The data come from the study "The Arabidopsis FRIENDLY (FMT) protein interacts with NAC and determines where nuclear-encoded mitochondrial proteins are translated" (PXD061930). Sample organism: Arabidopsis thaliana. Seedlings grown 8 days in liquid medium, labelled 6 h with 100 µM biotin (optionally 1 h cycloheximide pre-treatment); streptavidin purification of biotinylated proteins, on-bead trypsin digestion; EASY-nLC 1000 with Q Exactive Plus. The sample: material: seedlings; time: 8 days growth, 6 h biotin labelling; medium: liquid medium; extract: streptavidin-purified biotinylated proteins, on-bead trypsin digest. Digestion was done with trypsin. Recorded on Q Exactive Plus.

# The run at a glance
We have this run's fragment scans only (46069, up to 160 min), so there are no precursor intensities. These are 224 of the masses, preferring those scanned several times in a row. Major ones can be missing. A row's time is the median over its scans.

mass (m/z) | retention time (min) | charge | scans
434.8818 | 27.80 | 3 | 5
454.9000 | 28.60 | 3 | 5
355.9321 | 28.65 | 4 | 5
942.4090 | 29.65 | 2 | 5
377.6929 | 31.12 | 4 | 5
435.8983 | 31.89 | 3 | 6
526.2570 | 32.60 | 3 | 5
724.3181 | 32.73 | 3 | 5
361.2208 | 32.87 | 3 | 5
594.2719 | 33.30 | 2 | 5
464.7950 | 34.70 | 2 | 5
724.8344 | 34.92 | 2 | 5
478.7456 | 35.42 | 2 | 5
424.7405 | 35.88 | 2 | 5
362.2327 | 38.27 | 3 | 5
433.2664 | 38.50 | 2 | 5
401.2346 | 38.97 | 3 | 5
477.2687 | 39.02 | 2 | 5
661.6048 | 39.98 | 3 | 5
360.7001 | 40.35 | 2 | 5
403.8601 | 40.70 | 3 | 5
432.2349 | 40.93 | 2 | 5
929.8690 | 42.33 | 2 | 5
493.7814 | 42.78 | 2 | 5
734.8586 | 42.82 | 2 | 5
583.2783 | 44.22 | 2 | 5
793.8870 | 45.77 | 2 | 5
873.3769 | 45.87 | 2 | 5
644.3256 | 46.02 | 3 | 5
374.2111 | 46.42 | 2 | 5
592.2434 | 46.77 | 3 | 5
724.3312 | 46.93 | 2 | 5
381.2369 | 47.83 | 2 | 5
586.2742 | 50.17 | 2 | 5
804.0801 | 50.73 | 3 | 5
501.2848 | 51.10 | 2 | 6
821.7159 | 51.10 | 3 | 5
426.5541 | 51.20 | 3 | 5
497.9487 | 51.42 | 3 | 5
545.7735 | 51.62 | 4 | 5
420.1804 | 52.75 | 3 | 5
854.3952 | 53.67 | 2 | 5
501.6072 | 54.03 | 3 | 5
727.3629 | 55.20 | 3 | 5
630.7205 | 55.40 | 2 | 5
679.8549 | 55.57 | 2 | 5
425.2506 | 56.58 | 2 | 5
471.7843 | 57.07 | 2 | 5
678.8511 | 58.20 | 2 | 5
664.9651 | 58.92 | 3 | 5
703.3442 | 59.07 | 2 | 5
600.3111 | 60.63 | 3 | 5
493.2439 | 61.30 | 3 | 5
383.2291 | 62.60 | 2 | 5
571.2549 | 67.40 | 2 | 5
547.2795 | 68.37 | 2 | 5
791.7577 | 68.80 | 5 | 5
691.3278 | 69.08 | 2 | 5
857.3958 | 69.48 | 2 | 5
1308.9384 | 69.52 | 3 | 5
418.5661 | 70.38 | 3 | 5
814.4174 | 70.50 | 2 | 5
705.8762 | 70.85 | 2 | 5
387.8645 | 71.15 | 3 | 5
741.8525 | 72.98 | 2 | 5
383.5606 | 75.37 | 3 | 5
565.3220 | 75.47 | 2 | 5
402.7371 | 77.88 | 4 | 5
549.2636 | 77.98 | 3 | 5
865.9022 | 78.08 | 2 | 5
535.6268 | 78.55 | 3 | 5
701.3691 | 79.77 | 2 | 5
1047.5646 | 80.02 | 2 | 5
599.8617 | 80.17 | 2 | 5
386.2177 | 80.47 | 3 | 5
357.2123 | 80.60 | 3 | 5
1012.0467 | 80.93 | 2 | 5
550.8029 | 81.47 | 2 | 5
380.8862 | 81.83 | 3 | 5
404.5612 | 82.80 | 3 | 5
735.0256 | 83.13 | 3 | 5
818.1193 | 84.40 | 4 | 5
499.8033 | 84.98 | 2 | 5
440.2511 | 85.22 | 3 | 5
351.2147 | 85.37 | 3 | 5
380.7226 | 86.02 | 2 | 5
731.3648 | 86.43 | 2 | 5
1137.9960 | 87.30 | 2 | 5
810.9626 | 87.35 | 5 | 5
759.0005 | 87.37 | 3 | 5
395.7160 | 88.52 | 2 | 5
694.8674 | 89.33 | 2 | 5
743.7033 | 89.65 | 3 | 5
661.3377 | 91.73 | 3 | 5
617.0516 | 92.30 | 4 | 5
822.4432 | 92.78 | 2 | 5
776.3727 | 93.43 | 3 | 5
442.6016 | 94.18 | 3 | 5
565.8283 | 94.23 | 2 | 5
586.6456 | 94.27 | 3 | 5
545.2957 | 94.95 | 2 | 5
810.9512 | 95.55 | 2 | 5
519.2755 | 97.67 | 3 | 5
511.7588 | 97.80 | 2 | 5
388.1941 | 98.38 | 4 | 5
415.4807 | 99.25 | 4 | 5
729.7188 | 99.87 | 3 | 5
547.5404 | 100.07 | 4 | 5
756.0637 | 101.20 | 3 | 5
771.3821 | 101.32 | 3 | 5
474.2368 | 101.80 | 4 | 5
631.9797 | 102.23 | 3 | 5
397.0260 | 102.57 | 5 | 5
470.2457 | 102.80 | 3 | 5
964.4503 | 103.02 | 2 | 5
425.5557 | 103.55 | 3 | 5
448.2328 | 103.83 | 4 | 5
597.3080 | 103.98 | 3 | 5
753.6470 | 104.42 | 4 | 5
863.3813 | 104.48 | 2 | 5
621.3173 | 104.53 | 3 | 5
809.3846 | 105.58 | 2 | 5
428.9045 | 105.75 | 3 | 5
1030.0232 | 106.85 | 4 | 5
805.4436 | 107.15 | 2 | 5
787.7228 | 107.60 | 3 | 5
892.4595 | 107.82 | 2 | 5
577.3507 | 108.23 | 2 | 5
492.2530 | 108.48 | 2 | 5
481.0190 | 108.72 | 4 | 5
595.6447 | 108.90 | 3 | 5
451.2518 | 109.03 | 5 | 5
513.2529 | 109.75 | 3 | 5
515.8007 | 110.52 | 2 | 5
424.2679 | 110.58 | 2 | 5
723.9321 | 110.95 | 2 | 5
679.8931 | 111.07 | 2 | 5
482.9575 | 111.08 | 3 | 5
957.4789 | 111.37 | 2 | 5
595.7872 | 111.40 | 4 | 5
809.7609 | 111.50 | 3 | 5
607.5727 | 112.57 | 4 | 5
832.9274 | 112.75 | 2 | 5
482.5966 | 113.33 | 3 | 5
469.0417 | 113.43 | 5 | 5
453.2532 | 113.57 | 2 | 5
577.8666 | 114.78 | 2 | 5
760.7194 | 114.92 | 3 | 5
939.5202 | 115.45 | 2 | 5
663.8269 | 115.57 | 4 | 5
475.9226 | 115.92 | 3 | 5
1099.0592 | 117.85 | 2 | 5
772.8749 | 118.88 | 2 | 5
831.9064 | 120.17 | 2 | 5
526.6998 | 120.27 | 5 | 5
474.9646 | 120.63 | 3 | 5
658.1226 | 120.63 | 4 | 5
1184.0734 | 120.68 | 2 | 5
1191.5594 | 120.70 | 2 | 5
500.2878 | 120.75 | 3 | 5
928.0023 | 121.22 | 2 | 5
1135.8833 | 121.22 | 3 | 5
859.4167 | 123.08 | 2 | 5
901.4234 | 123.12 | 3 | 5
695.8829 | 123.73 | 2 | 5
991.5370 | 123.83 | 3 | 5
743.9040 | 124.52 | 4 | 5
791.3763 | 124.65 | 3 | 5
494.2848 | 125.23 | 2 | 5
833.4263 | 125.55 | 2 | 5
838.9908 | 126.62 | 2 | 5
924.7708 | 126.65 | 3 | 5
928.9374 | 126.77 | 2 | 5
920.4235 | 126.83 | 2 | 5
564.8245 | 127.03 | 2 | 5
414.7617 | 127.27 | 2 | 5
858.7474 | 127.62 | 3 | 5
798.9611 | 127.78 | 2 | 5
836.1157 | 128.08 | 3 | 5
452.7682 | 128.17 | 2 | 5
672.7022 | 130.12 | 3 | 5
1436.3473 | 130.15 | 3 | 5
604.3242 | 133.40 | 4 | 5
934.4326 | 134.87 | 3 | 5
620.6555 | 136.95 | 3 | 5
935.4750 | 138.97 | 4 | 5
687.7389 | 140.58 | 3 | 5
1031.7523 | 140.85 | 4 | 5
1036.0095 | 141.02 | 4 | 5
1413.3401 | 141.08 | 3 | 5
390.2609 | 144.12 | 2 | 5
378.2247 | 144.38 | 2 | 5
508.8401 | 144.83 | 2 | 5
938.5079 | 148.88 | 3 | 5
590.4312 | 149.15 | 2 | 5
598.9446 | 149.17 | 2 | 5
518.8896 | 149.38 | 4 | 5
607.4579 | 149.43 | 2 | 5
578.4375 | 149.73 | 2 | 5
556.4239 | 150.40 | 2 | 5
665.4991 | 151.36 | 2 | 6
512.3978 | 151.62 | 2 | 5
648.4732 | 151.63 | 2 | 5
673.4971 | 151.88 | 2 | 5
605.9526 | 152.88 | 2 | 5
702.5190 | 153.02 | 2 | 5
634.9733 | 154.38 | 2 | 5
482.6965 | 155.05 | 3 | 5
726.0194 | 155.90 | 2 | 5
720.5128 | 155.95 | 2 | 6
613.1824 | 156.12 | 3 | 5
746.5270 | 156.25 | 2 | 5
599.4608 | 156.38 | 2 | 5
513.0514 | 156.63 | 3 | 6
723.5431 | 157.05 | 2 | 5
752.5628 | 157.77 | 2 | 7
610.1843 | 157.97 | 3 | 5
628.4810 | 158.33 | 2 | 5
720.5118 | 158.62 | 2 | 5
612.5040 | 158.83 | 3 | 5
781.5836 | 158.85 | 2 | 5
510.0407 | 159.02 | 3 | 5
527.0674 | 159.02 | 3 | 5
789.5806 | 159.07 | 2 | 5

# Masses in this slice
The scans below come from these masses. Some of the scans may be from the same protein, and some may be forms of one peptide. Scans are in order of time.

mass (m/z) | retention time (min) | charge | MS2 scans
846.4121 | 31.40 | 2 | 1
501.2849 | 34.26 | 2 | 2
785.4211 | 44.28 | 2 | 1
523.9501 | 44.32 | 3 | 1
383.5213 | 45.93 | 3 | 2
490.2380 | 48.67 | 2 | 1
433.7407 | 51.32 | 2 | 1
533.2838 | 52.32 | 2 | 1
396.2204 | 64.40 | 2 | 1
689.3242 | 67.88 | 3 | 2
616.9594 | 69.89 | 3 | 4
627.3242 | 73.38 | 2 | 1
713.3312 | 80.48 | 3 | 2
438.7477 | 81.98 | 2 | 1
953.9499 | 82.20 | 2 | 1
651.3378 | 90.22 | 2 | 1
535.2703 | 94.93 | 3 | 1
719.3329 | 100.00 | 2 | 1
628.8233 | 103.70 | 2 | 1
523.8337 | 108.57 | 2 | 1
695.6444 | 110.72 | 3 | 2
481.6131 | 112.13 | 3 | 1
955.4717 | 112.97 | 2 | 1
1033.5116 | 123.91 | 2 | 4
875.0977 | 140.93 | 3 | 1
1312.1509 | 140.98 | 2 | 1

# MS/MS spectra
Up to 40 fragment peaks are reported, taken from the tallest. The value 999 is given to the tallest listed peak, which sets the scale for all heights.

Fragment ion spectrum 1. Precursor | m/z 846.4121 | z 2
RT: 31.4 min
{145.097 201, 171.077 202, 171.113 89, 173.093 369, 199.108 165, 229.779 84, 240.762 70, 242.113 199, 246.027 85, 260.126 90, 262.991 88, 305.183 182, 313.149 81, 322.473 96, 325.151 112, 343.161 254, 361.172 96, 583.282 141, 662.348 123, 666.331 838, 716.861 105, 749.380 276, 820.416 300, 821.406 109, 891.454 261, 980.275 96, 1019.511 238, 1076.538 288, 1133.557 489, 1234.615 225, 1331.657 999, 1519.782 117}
Fragment annotation: a2 at 145.10 | int. TP-CO at 171.11 | b2 at 173.09 | int. TP at 199.11 | b3-H2O at 242.11 | b3 at 260.13 | y3 at 305.18 | int. PTGG at 313.15 | b4-H2O at 343.16 | b4 at 361.17 | y6 at 662.35 | y15^2+ at 666.33 | y16^2+ at 716.86 | y7 at 749.38 | y8 at 820.42 | y9 at 891.45 | y11 at 1019.51 | y12 at 1076.54 | y13 at 1133.56 | y14 at 1234.62 | y15 at 1331.66
Likeliest peptide: TASTPTGGGAAASTQQTGK
How sure: near certain, 99%
From: Zinc finger CCCH domain-containing protein 16 (CG1, Q9FWS3)

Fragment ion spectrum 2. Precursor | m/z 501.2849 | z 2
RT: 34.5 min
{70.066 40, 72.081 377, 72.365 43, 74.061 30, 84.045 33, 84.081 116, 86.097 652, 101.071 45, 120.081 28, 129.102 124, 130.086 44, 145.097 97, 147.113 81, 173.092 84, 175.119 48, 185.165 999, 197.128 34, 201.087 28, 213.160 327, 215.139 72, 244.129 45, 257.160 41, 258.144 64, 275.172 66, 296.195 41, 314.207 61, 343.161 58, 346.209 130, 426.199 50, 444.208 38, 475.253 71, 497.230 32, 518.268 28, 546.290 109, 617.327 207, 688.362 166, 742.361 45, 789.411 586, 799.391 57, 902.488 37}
Fragment annotation: Imm-V at 72.08 | Imm-T at 74.06 | Imm-E-H2O at 84.05 | Imm-K-NH3 at 84.08 | Imm-L/I at 86.10 | Imm-Q at 101.07 | y1-H2O at 129.10 | y1-NH3 at 130.09 | int. TA-CO at 145.10 | y1 at 147.11 | int. TA at 173.09 | a2 at 185.17 | int. IT-H2O at 197.13 | int. AE at 201.09 | b2 at 213.16 | int. IT at 215.14 | int. TAA at 244.13 | y2-H2O at 257.16 | y2-NH3 at 258.14 | y2 at 275.17 | b3-H2O at 296.20 | b3 at 314.21 | int. AAAE at 343.16 | y3 at 346.21 | y4 at 475.25 | y5 at 546.29 | y6 at 617.33 | y7 at 688.36 | y8 at 789.41 | y9 at 902.49
Likeliest peptide: VITAAAEAQK
How sure: near certain, 99%
From: Pectinesterase/pectinesterase inhibitor 3 (PME3, O49006)

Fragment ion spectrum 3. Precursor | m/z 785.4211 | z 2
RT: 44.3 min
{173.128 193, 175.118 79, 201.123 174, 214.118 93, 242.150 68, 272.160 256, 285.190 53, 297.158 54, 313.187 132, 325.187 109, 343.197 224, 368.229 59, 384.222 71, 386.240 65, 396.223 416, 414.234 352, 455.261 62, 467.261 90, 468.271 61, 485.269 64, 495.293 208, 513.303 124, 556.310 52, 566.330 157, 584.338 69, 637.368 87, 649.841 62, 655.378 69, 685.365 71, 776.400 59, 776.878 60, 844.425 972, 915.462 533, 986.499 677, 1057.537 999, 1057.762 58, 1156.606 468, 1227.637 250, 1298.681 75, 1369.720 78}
Fragment annotation: a2 at 173.13 | y1 at 175.12 | b2 at 201.12 | int. AAA at 214.12 | int. VAA at 242.15 | b3 at 272.16 | int. VAAA at 313.19 | b4-H2O at 325.19 | b4 at 343.20 | a5 at 386.24 | b5-H2O at 396.22 | b5 at 414.23 | b6-H2O at 495.29 | b6 at 513.30 | b7-H2O at 566.33 | b7 at 584.34 | b8-H2O at 637.37 | y13^2+ at 649.84 | b8 at 655.38 | y14^2+ at 685.37 | y7 at 844.43 | y8 at 915.46 | y9 at 986.50 | y10 at 1057.54 | y11 at 1156.61 | y12 at 1227.64 | y13 at 1298.68 | y14 at 1369.72
Likeliest peptide: TVAAAVAAAPENSNKR
How sure: near certain, 99%
From: Pectinesterase/pectinesterase inhibitor 3 (PME3, O49006)

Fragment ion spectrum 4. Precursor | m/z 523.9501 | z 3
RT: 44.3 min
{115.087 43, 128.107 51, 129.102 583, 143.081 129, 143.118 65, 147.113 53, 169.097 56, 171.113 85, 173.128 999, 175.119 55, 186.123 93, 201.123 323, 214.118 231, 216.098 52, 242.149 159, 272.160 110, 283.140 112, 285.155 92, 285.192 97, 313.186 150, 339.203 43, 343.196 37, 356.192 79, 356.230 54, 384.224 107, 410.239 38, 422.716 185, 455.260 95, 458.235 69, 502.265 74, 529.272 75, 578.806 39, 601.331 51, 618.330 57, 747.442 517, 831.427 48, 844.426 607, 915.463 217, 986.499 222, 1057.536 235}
The same neutral mass as scan 3, at another charge and at about the same time. Recurring here: that scan's b2, b3, b4, y1, y7, y8, y9 and y10.
Fragment annotation: int. AA-CO at 115.09 | int. AA at 143.08 | int. VA-CO at 143.12 | int. AP at 169.10 | int. VA at 171.11 | a2 at 173.13 | y1 at 175.12 | b2 at 201.12 | int. AAA at 214.12 | int. VAA at 242.15 | b3 at 272.16 | int. VAAA at 313.19 | b4 at 343.20 | y7^2+ at 422.72 | y8^2+ at 458.24 | y10^2+ at 529.27 | y11^2+ at 578.81 | y5 at 618.33 | y7 at 844.43 | y8 at 915.46 | y9 at 986.50 | y10 at 1057.54
Likeliest peptide: TVAAAVAAAPENSNKR
How sure: near certain, 99%
From: Pectinesterase/pectinesterase inhibitor 3 (PME3, O49006)

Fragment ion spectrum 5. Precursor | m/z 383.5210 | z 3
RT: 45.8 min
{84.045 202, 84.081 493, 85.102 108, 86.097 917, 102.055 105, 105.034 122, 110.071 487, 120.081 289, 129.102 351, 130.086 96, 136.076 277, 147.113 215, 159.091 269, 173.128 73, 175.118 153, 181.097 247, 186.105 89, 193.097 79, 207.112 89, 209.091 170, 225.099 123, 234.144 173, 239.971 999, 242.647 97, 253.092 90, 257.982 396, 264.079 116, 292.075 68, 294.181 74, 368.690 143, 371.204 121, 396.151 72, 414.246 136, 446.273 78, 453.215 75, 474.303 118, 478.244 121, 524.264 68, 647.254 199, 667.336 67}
Fragment annotation: Imm-E-H2O at 84.05 | Imm-K-NH3 at 84.08 | Imm-L/I at 86.10 | a1 at 102.06 | Imm-H at 110.07 | y1-H2O at 129.10 | y1-NH3 at 130.09 | y1 at 147.11 | Imm-W at 159.09 | y3^2+ at 186.11 | b2-H2O at 209.09 | y2 at 234.14 | y4^2+ at 242.65 | y6^2+ at 368.69 | y3 at 371.20 | y7-NH3^2+ at 453.22 | b5-H2O at 647.25
Likeliest peptide: EPWHDLHSK
How sure: near certain, 99%
From: Phospholipase D gamma 1 (PLDGAMMA1, Q9T053) (or a close relative)

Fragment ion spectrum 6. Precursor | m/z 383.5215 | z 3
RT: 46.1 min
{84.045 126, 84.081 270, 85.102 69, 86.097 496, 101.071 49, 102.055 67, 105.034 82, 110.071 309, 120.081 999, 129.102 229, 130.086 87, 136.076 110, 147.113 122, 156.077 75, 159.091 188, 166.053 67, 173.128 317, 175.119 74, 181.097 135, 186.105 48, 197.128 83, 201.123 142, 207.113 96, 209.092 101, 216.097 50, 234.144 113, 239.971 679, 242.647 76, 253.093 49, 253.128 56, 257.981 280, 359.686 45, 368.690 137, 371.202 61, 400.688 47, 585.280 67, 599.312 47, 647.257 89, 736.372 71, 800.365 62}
The same precursor as scan 5 and at about the same time. Recurring here: that scan's y1, y2, y3, y3^2+, y4^2+ and y6^2+.
Fragment annotation: Imm-E-H2O at 84.05 | Imm-K-NH3 at 84.08 | Imm-L/I at 86.10 | a1 at 102.06 | Imm-H at 110.07 | y1-H2O at 129.10 | y1-NH3 at 130.09 | y1 at 147.11 | Imm-W at 159.09 | y3^2+ at 186.11 | b2-H2O at 209.09 | y2 at 234.14 | y4^2+ at 242.65 | y6-H2O^2+ at 359.69 | y6^2+ at 368.69 | y3 at 371.20 | y5 at 599.31 | b5-H2O at 647.26 | y6 at 736.37
Likeliest peptide: EPWHDLHSK
How sure: near certain, 99%
From: Phospholipase D gamma 1 (PLDGAMMA1, Q9T053) (or a close relative)

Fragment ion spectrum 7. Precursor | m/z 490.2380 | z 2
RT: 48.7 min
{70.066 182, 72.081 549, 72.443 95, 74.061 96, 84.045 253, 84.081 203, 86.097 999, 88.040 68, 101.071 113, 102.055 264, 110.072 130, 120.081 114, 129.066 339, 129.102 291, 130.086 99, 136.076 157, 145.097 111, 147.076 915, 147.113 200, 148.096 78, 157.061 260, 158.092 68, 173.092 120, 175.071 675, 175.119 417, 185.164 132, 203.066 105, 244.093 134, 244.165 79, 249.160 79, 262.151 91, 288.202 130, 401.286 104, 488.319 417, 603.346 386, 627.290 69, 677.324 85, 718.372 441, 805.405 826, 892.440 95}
Fragment annotation: Imm-L/I at 86.10 | Imm-D at 88.04 | a2 at 147.08 | b2-H2O at 157.06 | y1-NH3 at 158.09 | b2 at 175.07 | y1 at 175.12 | int. SD at 203.07 | b3-H2O at 244.09 | y2 at 288.20 | y3 at 401.29 | y4 at 488.32 | y5 at 603.35 | y6 at 718.37 | y7 at 805.41 | y8 at 892.44
Likeliest peptide: SSSDDSLLR
How sure: near certain, 99%
From: Phospholipase D gamma 1 (PLDGAMMA1, Q9T053)

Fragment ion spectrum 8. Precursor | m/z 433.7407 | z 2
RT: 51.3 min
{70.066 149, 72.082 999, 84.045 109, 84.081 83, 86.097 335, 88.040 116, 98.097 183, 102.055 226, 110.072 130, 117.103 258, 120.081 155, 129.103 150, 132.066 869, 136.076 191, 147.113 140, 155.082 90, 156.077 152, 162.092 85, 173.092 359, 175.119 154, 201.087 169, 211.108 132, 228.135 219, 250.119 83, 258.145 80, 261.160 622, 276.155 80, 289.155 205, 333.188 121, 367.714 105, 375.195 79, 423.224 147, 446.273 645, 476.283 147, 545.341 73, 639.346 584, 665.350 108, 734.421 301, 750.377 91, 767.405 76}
Fragment annotation: Imm-V at 72.08 | Imm-Q-NH3 at 84.05 | Imm-L/I at 86.10 | Imm-Y at 136.08 | y1 at 175.12 | b2-NH3 at 211.11 | b2 at 228.14 | y4 at 476.28 | y5 at 639.35 | y6-NH3 at 750.38 | y6 at 767.41
Likeliest peptide: VQYTLSR
How sure: very likely, 85%
From: Small ribosomal subunit protein uS4y (RPS9C, Q9FLF0)

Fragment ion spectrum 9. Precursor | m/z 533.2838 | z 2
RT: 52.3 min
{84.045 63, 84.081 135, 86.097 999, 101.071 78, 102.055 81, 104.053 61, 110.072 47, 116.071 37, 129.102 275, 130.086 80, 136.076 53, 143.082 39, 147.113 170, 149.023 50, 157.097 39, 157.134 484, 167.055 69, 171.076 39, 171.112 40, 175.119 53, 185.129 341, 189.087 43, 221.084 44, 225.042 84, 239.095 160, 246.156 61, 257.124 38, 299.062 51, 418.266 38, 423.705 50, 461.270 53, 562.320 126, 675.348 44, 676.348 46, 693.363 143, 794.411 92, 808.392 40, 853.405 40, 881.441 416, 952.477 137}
Fragment annotation: Imm-K-NH3 at 84.08 | Imm-L/I at 86.10 | Imm-M at 104.05 | y1-H2O at 129.10 | y1-NH3 at 130.09 | y1 at 147.11 | a2 at 157.13 | int. ST-H2O at 171.08 | b2 at 185.13 | int. ST at 189.09 | y4 at 461.27 | y5 at 562.32 | y6-H2O at 675.35 | y6 at 693.36 | y7 at 794.41 | y8 at 881.44 | y9 at 952.48
Likeliest peptide: LASTMTNSLK
How sure: near certain, 99%
From: Villin-3 (VLN3, O81645)

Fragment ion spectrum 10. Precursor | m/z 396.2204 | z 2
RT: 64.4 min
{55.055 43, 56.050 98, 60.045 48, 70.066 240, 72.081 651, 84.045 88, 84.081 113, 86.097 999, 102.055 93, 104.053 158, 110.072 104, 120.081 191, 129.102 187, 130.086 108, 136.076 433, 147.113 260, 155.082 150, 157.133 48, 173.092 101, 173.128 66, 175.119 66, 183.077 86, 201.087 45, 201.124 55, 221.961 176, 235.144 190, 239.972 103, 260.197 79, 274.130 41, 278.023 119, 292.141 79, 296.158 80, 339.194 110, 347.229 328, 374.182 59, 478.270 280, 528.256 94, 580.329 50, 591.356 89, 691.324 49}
Fragment annotation: Imm-S at 60.05 | Imm-E-H2O at 84.05 | Imm-K-NH3 at 84.08 | Imm-L/I at 86.10 | a1 at 102.06 | Imm-M at 104.05 | y1-H2O at 129.10 | y1-NH3 at 130.09 | y1 at 147.11 | a2 at 173.09 | int. SL-CO at 173.13 | b2-H2O at 183.08 | b2 at 201.09 | int. SL at 201.12 | y2 at 260.20 | b3-H2O at 296.16 | y3 at 347.23 | y4 at 478.27 | y5 at 591.36
Likeliest peptide: EALMSLK
How sure: near certain, 99%
From: Mitochondrial import receptor subunit TOM40-1 (TOM40-1, Q9LHE5)

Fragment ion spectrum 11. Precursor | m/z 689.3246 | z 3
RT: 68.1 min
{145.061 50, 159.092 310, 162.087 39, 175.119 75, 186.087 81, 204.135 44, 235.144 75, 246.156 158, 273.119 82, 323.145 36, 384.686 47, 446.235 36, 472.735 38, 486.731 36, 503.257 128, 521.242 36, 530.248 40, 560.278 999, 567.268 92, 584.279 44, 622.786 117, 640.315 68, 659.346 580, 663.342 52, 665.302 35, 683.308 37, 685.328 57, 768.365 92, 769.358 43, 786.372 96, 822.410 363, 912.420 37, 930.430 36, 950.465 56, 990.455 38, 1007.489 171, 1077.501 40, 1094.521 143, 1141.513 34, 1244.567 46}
Fragment annotation: none made
Likeliest peptide: not identified

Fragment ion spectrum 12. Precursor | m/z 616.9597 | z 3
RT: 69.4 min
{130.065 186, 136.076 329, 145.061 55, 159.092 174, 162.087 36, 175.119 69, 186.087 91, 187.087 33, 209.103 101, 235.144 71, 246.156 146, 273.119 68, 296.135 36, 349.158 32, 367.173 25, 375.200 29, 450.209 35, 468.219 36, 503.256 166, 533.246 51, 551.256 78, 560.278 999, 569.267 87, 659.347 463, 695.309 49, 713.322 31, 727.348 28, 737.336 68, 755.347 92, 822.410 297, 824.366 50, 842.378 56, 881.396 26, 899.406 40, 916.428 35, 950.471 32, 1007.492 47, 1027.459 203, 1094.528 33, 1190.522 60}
Fragment annotation: none made
Likeliest peptide: unknown

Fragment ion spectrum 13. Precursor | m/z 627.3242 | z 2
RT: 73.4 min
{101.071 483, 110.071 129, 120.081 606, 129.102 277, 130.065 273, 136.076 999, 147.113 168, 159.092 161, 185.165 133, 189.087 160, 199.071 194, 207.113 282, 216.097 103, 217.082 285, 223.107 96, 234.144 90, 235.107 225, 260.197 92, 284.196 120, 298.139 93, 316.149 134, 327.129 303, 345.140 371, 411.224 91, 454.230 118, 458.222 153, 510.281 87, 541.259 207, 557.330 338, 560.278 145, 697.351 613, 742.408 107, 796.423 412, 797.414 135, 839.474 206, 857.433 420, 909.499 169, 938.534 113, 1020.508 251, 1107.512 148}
Fragment annotation: Imm-Q at 101.07 | y1-H2O at 129.10 | Imm-Y at 136.08 | y1 at 147.11 | a2 at 189.09 | b2-H2O at 199.07 | b2 at 217.08 | y2 at 234.14 | b3-H2O at 327.13 | b3 at 345.14 | y4 at 454.23 | b4 at 458.22 | y10-H2O^2+ at 510.28 | y5 at 541.26 | y7 at 697.35 | y8 at 796.42 | b9 at 857.43 | y9 at 909.50 | b10 at 1020.51
Likeliest peptide: DTQLVGVSGYSK
How sure: near certain, 99%
From: F14J16.8 (Q9LG29)

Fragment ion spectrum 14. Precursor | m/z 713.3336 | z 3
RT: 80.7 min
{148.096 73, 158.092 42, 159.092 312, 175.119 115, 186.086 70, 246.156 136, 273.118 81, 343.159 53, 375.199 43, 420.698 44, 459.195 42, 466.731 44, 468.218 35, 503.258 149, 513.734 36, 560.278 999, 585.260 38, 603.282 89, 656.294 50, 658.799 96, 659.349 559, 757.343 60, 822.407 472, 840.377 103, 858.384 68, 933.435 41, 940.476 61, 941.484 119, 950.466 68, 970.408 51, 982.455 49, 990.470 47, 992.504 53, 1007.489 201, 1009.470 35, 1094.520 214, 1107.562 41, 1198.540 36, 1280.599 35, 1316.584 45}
Fragment annotation: none made
Likeliest peptide: no peptide assigned

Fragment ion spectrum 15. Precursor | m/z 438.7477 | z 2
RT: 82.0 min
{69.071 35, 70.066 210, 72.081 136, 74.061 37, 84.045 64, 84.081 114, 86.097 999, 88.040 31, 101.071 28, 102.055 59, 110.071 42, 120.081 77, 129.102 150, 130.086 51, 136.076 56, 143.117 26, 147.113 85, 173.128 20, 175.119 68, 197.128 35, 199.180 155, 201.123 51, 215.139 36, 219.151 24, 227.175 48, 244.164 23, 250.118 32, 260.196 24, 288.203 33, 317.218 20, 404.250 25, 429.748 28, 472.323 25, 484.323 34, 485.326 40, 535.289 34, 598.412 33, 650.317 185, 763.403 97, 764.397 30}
Fragment annotation: Imm-K-NH3 at 84.08 | Imm-L/I at 86.10 | Imm-D at 88.04 | y1-H2O at 129.10 | y1-NH3 at 130.09 | y1 at 147.11 | a2 at 199.18 | b2 at 227.18 | y2 at 260.20 | y3 at 317.22 | y4 at 404.25 | y5 at 535.29 | y6 at 650.32 | y7 at 763.40
Likeliest peptide: ILDMSGLK
How sure: near certain, 99%
From: F14J16.8 (Q9LG29)

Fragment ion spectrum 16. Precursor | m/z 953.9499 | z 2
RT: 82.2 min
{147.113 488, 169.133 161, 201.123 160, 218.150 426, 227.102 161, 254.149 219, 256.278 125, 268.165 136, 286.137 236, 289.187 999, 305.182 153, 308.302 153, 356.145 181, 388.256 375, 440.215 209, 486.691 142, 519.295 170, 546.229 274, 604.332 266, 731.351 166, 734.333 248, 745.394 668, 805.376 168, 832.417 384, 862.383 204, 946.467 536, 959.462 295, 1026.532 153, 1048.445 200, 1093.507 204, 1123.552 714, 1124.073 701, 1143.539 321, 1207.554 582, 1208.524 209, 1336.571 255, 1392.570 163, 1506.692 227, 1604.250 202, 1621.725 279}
Fragment annotation: none made
Likeliest peptide: unassigned

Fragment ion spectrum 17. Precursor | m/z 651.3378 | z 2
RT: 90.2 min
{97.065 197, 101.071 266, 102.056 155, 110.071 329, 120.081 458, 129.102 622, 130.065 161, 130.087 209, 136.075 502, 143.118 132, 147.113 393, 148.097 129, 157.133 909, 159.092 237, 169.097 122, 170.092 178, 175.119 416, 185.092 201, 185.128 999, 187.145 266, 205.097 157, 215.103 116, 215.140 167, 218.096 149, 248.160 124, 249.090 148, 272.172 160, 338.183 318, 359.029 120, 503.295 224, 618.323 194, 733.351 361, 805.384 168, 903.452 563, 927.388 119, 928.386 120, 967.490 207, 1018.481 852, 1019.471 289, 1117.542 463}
Fragment annotation: Imm-Q at 101.07 | a2 at 157.13 | y1 at 175.12 | b2 at 185.13 | int. VD at 215.10 | y4 at 503.30 | y5 at 618.32 | y6 at 733.35 | y8 at 903.45 | y9 at 1018.48 | y10 at 1117.54
Likeliest peptide: ALVDGLDDSQIR
How sure: near certain, 99%
From: Monogalactosyldiacylglycerol synthase 3, chloroplastic (MGD3, Q9SI93)

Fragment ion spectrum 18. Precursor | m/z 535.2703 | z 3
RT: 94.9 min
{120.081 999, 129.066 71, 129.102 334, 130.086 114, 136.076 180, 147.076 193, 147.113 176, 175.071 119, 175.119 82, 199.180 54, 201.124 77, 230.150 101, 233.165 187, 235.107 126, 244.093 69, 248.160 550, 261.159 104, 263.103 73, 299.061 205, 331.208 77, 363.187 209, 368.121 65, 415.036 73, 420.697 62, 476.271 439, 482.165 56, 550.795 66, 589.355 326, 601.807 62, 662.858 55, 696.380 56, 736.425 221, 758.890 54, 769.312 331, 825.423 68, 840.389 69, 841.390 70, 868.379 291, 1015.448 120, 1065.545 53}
Fragment annotation: Imm-F at 120.08 | y1-H2O at 129.10 | y1-NH3 at 130.09 | a2 at 147.08 | y1 at 147.11 | b2 at 175.07 | int. SL at 201.12 | y2-H2O at 230.15 | int. FI-CO at 233.17 | y2 at 248.16 | int. FI at 261.16 | y3 at 363.19 | int. HDD at 368.12 | y4 at 476.27 | int. NHDD at 482.17 | y5 at 589.36 | y10^2+ at 601.81 | y6 at 736.43 | y13^2+ at 758.89 | b7 at 769.31 | a8 at 840.39 | a8 isotope at 841.39 | b8 at 868.38 | b9 at 1015.45 | y9 at 1065.55
Likeliest peptide: SSLNHDDVFILDTK
How sure: near certain, 99%
From: Villin-3 (VLN3, O81645)

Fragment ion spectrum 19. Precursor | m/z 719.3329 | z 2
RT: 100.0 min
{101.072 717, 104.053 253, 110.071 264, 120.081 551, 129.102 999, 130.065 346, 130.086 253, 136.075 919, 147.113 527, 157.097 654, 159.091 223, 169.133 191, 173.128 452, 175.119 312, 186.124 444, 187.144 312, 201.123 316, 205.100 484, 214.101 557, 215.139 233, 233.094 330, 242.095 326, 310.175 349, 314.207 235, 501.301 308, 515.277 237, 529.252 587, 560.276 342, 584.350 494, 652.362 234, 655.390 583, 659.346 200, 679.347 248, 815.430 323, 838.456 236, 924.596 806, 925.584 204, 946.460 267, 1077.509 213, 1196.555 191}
Fragment annotation: Imm-Q at 101.07 | Imm-M at 104.05 | y1-H2O at 129.10 | y1-NH3 at 130.09 | Imm-Y at 136.08 | y1 at 147.11 | a2 at 205.10 | b2 at 233.09 | y2 at 310.18 | y5 at 652.36 | y6 at 815.43 | y7 at 946.46 | y8 at 1077.51
Likeliest peptide: TMQMMYQTIYK
How sure: near certain, 99%
From: Phospholipase D gamma 1 (PLDGAMMA1, Q9T053) (or a close relative)

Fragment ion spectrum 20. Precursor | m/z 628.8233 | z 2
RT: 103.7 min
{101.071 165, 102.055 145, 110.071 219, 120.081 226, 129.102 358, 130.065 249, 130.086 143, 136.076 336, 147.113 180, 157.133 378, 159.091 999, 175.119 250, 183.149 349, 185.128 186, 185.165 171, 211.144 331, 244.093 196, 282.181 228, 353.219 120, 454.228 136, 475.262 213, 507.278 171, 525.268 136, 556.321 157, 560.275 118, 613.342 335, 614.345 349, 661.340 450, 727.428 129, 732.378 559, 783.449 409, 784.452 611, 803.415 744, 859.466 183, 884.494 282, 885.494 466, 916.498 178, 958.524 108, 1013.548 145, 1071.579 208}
Fragment annotation: a2 at 101.07 | Imm-W at 159.09 | y1 at 175.12 | b3 at 244.09 | int. PLA at 282.18 | int. PLAA at 353.22 | b5 at 454.23 | y5 at 475.26 | y10^2+ at 507.28 | b6 at 525.27 | y6 at 661.34 | y7 at 732.38 | y8 at 803.42 | y9 at 916.50 | y10 at 1013.55
Likeliest peptide: AGDPLAAWSAAAR
How sure: near certain, 99%
From: Trafficking protein particle complex II-specific subunit 120 homolog (TRS120, Q9FY61)
Looks chimeric with: ALWTGLGPNVAR, charge 2, m/z 627.85; its peaks: b2 at 185.13 | y5 at 556.32 | y6 at 613.34 | y8 at 783.45 | y9 at 884.49

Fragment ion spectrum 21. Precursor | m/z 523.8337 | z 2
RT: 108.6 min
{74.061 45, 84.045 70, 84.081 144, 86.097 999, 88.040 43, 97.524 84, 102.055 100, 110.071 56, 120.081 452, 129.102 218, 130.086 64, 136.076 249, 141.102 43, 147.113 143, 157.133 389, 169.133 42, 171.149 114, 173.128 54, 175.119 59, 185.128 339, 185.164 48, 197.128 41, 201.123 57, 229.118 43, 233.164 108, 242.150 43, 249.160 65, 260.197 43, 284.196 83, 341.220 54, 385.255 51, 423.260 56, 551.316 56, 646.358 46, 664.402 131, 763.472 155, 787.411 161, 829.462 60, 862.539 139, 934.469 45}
Fragment annotation: Imm-Q-NH3 at 84.05 | Imm-K-NH3 at 84.08 | Imm-L/I at 86.10 | y1-H2O at 129.10 | y1-NH3 at 130.09 | Imm-Y at 136.08 | y1 at 147.11 | a2 at 157.13 | b2 at 185.13 | int. IQ at 242.15 | y2 at 260.20 | b3 at 284.20 | int. VIQ at 341.22 | y3 at 423.26 | y4 at 551.32 | y5 at 664.40 | y6 at 763.47 | y7 at 862.54
Likeliest peptide: ALVVIQYLK
How sure: near certain, 99%
From: Villin-3 (VLN3, O81645)

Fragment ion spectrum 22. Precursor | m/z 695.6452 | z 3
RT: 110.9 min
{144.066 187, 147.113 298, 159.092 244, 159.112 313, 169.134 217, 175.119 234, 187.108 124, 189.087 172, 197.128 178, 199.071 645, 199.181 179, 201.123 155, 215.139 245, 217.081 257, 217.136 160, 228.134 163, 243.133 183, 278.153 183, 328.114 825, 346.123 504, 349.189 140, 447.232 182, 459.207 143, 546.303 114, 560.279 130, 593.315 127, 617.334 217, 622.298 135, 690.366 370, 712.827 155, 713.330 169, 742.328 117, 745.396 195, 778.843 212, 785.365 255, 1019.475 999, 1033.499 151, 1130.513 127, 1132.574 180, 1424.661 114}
Fragment annotation: y1 at 147.11 | Imm-W at 159.09 | a2 at 189.09 | b2-H2O at 199.07 | int. EI-CO at 215.14 | b2 at 217.08 | int. EI at 243.13 | y2 at 278.15 | b3-H2O at 328.11 | b3 at 346.12 | y3 at 349.19 | b4 at 459.21 | y5 at 622.30 | y12^2+ at 712.83 | y12^2+ isotope at 713.33 | int. PHYSWA at 742.33 | y6 at 785.37 | y8 at 1019.48 | y9-NH3 at 1130.51
Likeliest peptide: DTEIAMGGYQPHYSWAMK
How sure: near certain, 99%
From: Phospholipase D gamma 1 (PLDGAMMA1, Q9T053)

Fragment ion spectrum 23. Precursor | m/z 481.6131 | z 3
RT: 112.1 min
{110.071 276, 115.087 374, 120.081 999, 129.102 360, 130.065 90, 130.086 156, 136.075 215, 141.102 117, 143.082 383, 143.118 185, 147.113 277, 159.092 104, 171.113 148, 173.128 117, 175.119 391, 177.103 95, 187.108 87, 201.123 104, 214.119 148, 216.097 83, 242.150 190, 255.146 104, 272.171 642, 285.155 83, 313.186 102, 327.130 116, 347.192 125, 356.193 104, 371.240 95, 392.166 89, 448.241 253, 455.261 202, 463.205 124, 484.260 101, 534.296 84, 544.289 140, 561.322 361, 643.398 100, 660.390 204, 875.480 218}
Fragment annotation: a2 at 115.09 | y1-H2O at 129.10 | y1-NH3 at 130.09 | b2 at 143.08 | y1 at 147.11 | b3 at 214.12 | int. AAV at 242.15 | b4 at 313.19 | y3 at 347.19 | y4 at 448.24 | b6 at 455.26 | y5 at 561.32 | y6 at 660.39 | y8 at 875.48
Likeliest peptide: AAAVAALSQVLTAEK
How sure: near certain, 99%
From: Villin-3 (VLN3, O81645)

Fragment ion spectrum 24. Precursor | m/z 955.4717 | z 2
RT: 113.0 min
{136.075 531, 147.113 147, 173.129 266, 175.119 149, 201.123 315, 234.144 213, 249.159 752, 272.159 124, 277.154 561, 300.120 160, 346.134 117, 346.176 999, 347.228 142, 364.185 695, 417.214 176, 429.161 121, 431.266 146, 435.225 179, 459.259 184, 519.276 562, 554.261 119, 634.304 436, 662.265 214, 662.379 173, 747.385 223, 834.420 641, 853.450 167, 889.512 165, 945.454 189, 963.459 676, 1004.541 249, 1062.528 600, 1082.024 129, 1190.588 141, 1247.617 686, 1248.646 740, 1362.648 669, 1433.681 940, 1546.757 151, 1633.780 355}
Fragment annotation: Imm-Y at 136.08 | y1 at 147.11 | int. SI-CO at 173.13 | int. SI at 201.12 | y2 at 234.14 | a2 at 249.16 | int. SIA at 272.16 | b2 at 277.15 | b3-H2O at 346.18 | y3 at 347.23 | b3 at 364.19 | int. YSIA at 435.23 | b4-H2O at 459.26 | y5 at 519.28 | y6 at 634.30 | y7 at 747.39 | y8 at 834.42 | y9-H2O at 945.45 | y9 at 963.46 | y10 at 1062.53 | y11 at 1190.59 | y12 at 1247.62 | y13 at 1362.65 | y14 at 1433.68 | y15 at 1546.76 | y16 at 1633.78
Likeliest peptide: LYSIADGQVESIDGDLSK
How sure: near certain, 99%
From: Villin-3 (VLN3, O81645)

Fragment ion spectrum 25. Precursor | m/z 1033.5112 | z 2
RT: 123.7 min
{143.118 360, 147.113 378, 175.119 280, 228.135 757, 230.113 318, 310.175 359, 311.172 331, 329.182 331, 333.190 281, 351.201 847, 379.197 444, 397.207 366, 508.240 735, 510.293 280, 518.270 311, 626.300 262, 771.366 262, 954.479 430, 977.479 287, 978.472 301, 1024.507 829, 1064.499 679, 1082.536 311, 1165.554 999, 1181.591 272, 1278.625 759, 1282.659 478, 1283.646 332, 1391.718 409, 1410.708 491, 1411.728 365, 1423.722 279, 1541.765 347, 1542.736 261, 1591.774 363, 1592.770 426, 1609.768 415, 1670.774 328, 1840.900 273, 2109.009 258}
Fragment annotation: y1 at 147.11 | y2 at 310.18 | int. QTV-H2O at 311.17 | int. QTV at 329.18 | b4-NH3 at 379.20 | y3 at 397.21 | b5-NH3 at 508.24 | y4 at 510.29 | y13^2+ at 771.37 | y8 at 954.48 | prec-H2O^2+ at 1024.51 | y9 at 1082.54 | y10 at 1181.59 | y11 at 1282.66 | y12 at 1410.71 | y13 at 1541.77 | y14 at 1670.77 | y16 at 1840.90
Likeliest peptide: QPGLEMQTVQSELDLSYK
How sure: near certain, 99%
From: Glucose-6-phosphate 1-dehydrogenase 5, cytoplasmic (G6PD5, Q9LK23)

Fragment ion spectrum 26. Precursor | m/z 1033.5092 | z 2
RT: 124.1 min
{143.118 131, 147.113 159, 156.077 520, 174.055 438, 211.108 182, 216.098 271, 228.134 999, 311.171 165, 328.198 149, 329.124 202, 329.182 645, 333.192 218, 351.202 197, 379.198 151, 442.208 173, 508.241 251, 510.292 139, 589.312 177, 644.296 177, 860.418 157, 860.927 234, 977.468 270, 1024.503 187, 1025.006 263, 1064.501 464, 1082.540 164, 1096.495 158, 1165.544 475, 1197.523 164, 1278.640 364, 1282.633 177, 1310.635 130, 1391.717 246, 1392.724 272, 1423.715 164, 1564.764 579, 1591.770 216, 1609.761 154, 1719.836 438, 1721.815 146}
The same precursor as scan 25 and at about the same time. The peaks in common include that scan's y1, y4, y9 and y11.
Fragment annotation: y1 at 147.11 | b4-NH3 at 379.20 | b5-NH3 at 508.24 | y4 at 510.29 | prec-H2O^2+ at 1024.50 | prec-NH3^2+ at 1025.01 | y9 at 1082.54 | y11 at 1282.63 | y12-H2O at 1392.72 | b13-H2O at 1423.72
Likeliest peptide: QPGLEMQTVQSELDLSYK
How sure: toss-up, 60%
From: Glucose-6-phosphate 1-dehydrogenase 5, cytoplasmic (G6PD5, Q9LK23), if the peptide is right

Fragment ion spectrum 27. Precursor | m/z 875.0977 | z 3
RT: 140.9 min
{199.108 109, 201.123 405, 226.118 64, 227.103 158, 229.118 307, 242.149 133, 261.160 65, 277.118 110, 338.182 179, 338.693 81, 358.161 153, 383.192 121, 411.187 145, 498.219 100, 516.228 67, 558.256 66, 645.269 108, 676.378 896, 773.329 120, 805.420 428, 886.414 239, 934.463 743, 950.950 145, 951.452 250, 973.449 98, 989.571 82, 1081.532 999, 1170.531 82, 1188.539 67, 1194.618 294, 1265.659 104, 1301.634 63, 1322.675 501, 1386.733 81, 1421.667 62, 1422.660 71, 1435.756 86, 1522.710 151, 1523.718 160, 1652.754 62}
Fragment annotation: int. EP-CO at 199.11 | a2 at 201.12 | int. PQ at 226.12 | int. EP at 227.10 | b2 at 229.12 | int. QL at 242.15 | int. LF at 261.16 | int. FE at 277.12 | y2 at 338.18 | y5^2+ at 338.69 | b3 at 358.16 | b5-H2O at 498.22 | b5 at 516.23 | b6 at 645.27 | y5 at 676.38 | b7 at 773.33 | y6 at 805.42 | b8 at 886.41 | y7 at 934.46 | b9 at 973.45 | y8 at 1081.53 | b11-H2O at 1170.53 | b11 at 1188.54 | y9 at 1194.62 | y10 at 1265.66 | b12 at 1301.63 | y11 at 1322.68 | y12 at 1435.76
Likeliest peptide: DLESAEQLSSQIGALFEEPQIYR
How sure: near certain, 99%
From: Glucose-6-phosphate 1-dehydrogenase 5, cytoplasmic (G6PD5, Q9LK23)

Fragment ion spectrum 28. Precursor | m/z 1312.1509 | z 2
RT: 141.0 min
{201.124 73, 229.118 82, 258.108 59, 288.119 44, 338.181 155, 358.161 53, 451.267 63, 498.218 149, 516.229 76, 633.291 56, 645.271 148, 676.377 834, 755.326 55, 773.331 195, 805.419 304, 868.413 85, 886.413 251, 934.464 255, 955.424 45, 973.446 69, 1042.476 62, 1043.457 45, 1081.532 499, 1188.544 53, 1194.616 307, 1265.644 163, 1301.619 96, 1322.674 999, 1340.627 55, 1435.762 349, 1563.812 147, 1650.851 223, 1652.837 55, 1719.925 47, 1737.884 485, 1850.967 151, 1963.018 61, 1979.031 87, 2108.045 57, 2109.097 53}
Same neutral mass as scan 27, at another charge and at about the same time. The peaks in common include scan 27's y5, y6, y7, y8, y9, y10, y11 and y12.
Fragment annotation: a2 at 201.12 | b2 at 229.12 | int. EQ at 258.11 | int. ESA at 288.12 | y2 at 338.18 | b3 at 358.16 | y3 at 451.27 | b5-H2O at 498.22 | b5 at 516.23 | b6 at 645.27 | y5 at 676.38 | b7-H2O at 755.33 | b7 at 773.33 | y6 at 805.42 | b8-H2O at 868.41 | b8 at 886.41 | y7 at 934.46 | b9 at 973.45 | b10-H2O at 1042.48 | b10-NH3 at 1043.46 | y8 at 1081.53 | b11 at 1188.54 | y9 at 1194.62 | y10 at 1265.64 | b12 at 1301.62 | y11 at 1322.67 | b13-H2O at 1340.63 | y12 at 1435.76 | y13 at 1563.81 | y14 at 1650.85 | y15 at 1737.88 | y16 at 1850.97 | y17 at 1979.03 | y18 at 2108.05
Likeliest peptide: DLESAEQLSSQIGALFEEPQIYR
How sure: near certain, 99%
From: Glucose-6-phosphate 1-dehydrogenase 5, cytoplasmic (G6PD5, Q9LK23)

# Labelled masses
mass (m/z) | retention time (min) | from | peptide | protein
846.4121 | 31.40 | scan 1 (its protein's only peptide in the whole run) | TASTPTGGGAAASTQQTGK | CG1 (rests on one peptide)
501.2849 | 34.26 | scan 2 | VITAAAEAQK | PME3
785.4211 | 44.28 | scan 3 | TVAAAVAAAPENSNKR | PME3
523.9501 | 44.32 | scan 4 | TVAAAVAAAPENSNKR | PME3
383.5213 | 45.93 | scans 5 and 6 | EPWHDLHSK | PLDGAMMA1 (or a close relative)
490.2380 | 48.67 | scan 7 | SSSDDSLLR | PLDGAMMA1
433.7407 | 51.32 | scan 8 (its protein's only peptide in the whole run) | VQYTLSR | RPS9C (rests on one peptide)
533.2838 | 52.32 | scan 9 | LASTMTNSLK | VLN3
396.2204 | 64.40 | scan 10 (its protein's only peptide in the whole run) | EALMSLK | TOM40-1 (rests on one peptide)
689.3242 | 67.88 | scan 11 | unknown | -
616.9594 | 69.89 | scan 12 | unknown | -
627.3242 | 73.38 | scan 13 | DTQLVGVSGYSK | F14J16.8 (Q9LG29)
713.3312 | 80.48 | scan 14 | unknown | -
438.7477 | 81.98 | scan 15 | ILDMSGLK | F14J16.8 (Q9LG29)
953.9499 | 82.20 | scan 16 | unknown | -
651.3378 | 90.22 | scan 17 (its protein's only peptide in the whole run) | ALVDGLDDSQIR | MGD3 (rests on one peptide)
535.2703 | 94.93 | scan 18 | SSLNHDDVFILDTK | VLN3
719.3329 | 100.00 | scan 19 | TMQMMYQTIYK | PLDGAMMA1 (or a close relative)
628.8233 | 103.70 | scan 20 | AGDPLAAWSAAAR | TRS120
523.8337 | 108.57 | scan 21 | ALVVIQYLK | VLN3
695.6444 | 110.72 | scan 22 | DTEIAMGGYQPHYSWAMK | PLDGAMMA1
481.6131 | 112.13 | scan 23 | AAAVAALSQVLTAEK | VLN3
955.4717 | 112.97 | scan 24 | LYSIADGQVESIDGDLSK | VLN3
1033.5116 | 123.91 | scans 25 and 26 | QPGLEMQTVQSELDLSYK | G6PD5
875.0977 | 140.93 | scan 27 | DLESAEQLSSQIGALFEEPQIYR | G6PD5
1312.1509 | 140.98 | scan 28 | DLESAEQLSSQIGALFEEPQIYR | G6PD5

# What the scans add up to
- Scans 2, 3 and 4: 2 peptides of Pectinesterase/pectinesterase inhibitor 3 (PME3, O49006). These scans cover residues 294-309 and 559-568 of its 592 residues.
- Scans 5, 6, 7, 19 and 22: 4 peptides of Phospholipase D gamma 1 (PLDGAMMA1, Q9T053). These scans cover residues 434-442, 473-481, 633-643 and 737-754 of its 858 residues. 2 of the peptides could also come from a close relative.
- Scans 9, 18, 21, 23 and 24: 5 peptides of Villin-3 (VLN3, O81645). These scans cover residues 160-173, 192-200, 256-273, 457-466 and 829-843 of its 965 residues.
- Scans 13 and 15: 2 peptides of F14J16.8 (Q9LG29). These scans cover residues 107-118 and 174-181 of its 344 residues.
- Scans 25, 27 and 28: 2 peptides of Glucose-6-phosphate 1-dehydrogenase 5, cytoplasmic (G6PD5, Q9LK23). These scans cover residues 188-210 and 410-427 of its 516 residues. Scan 26 may belong here too.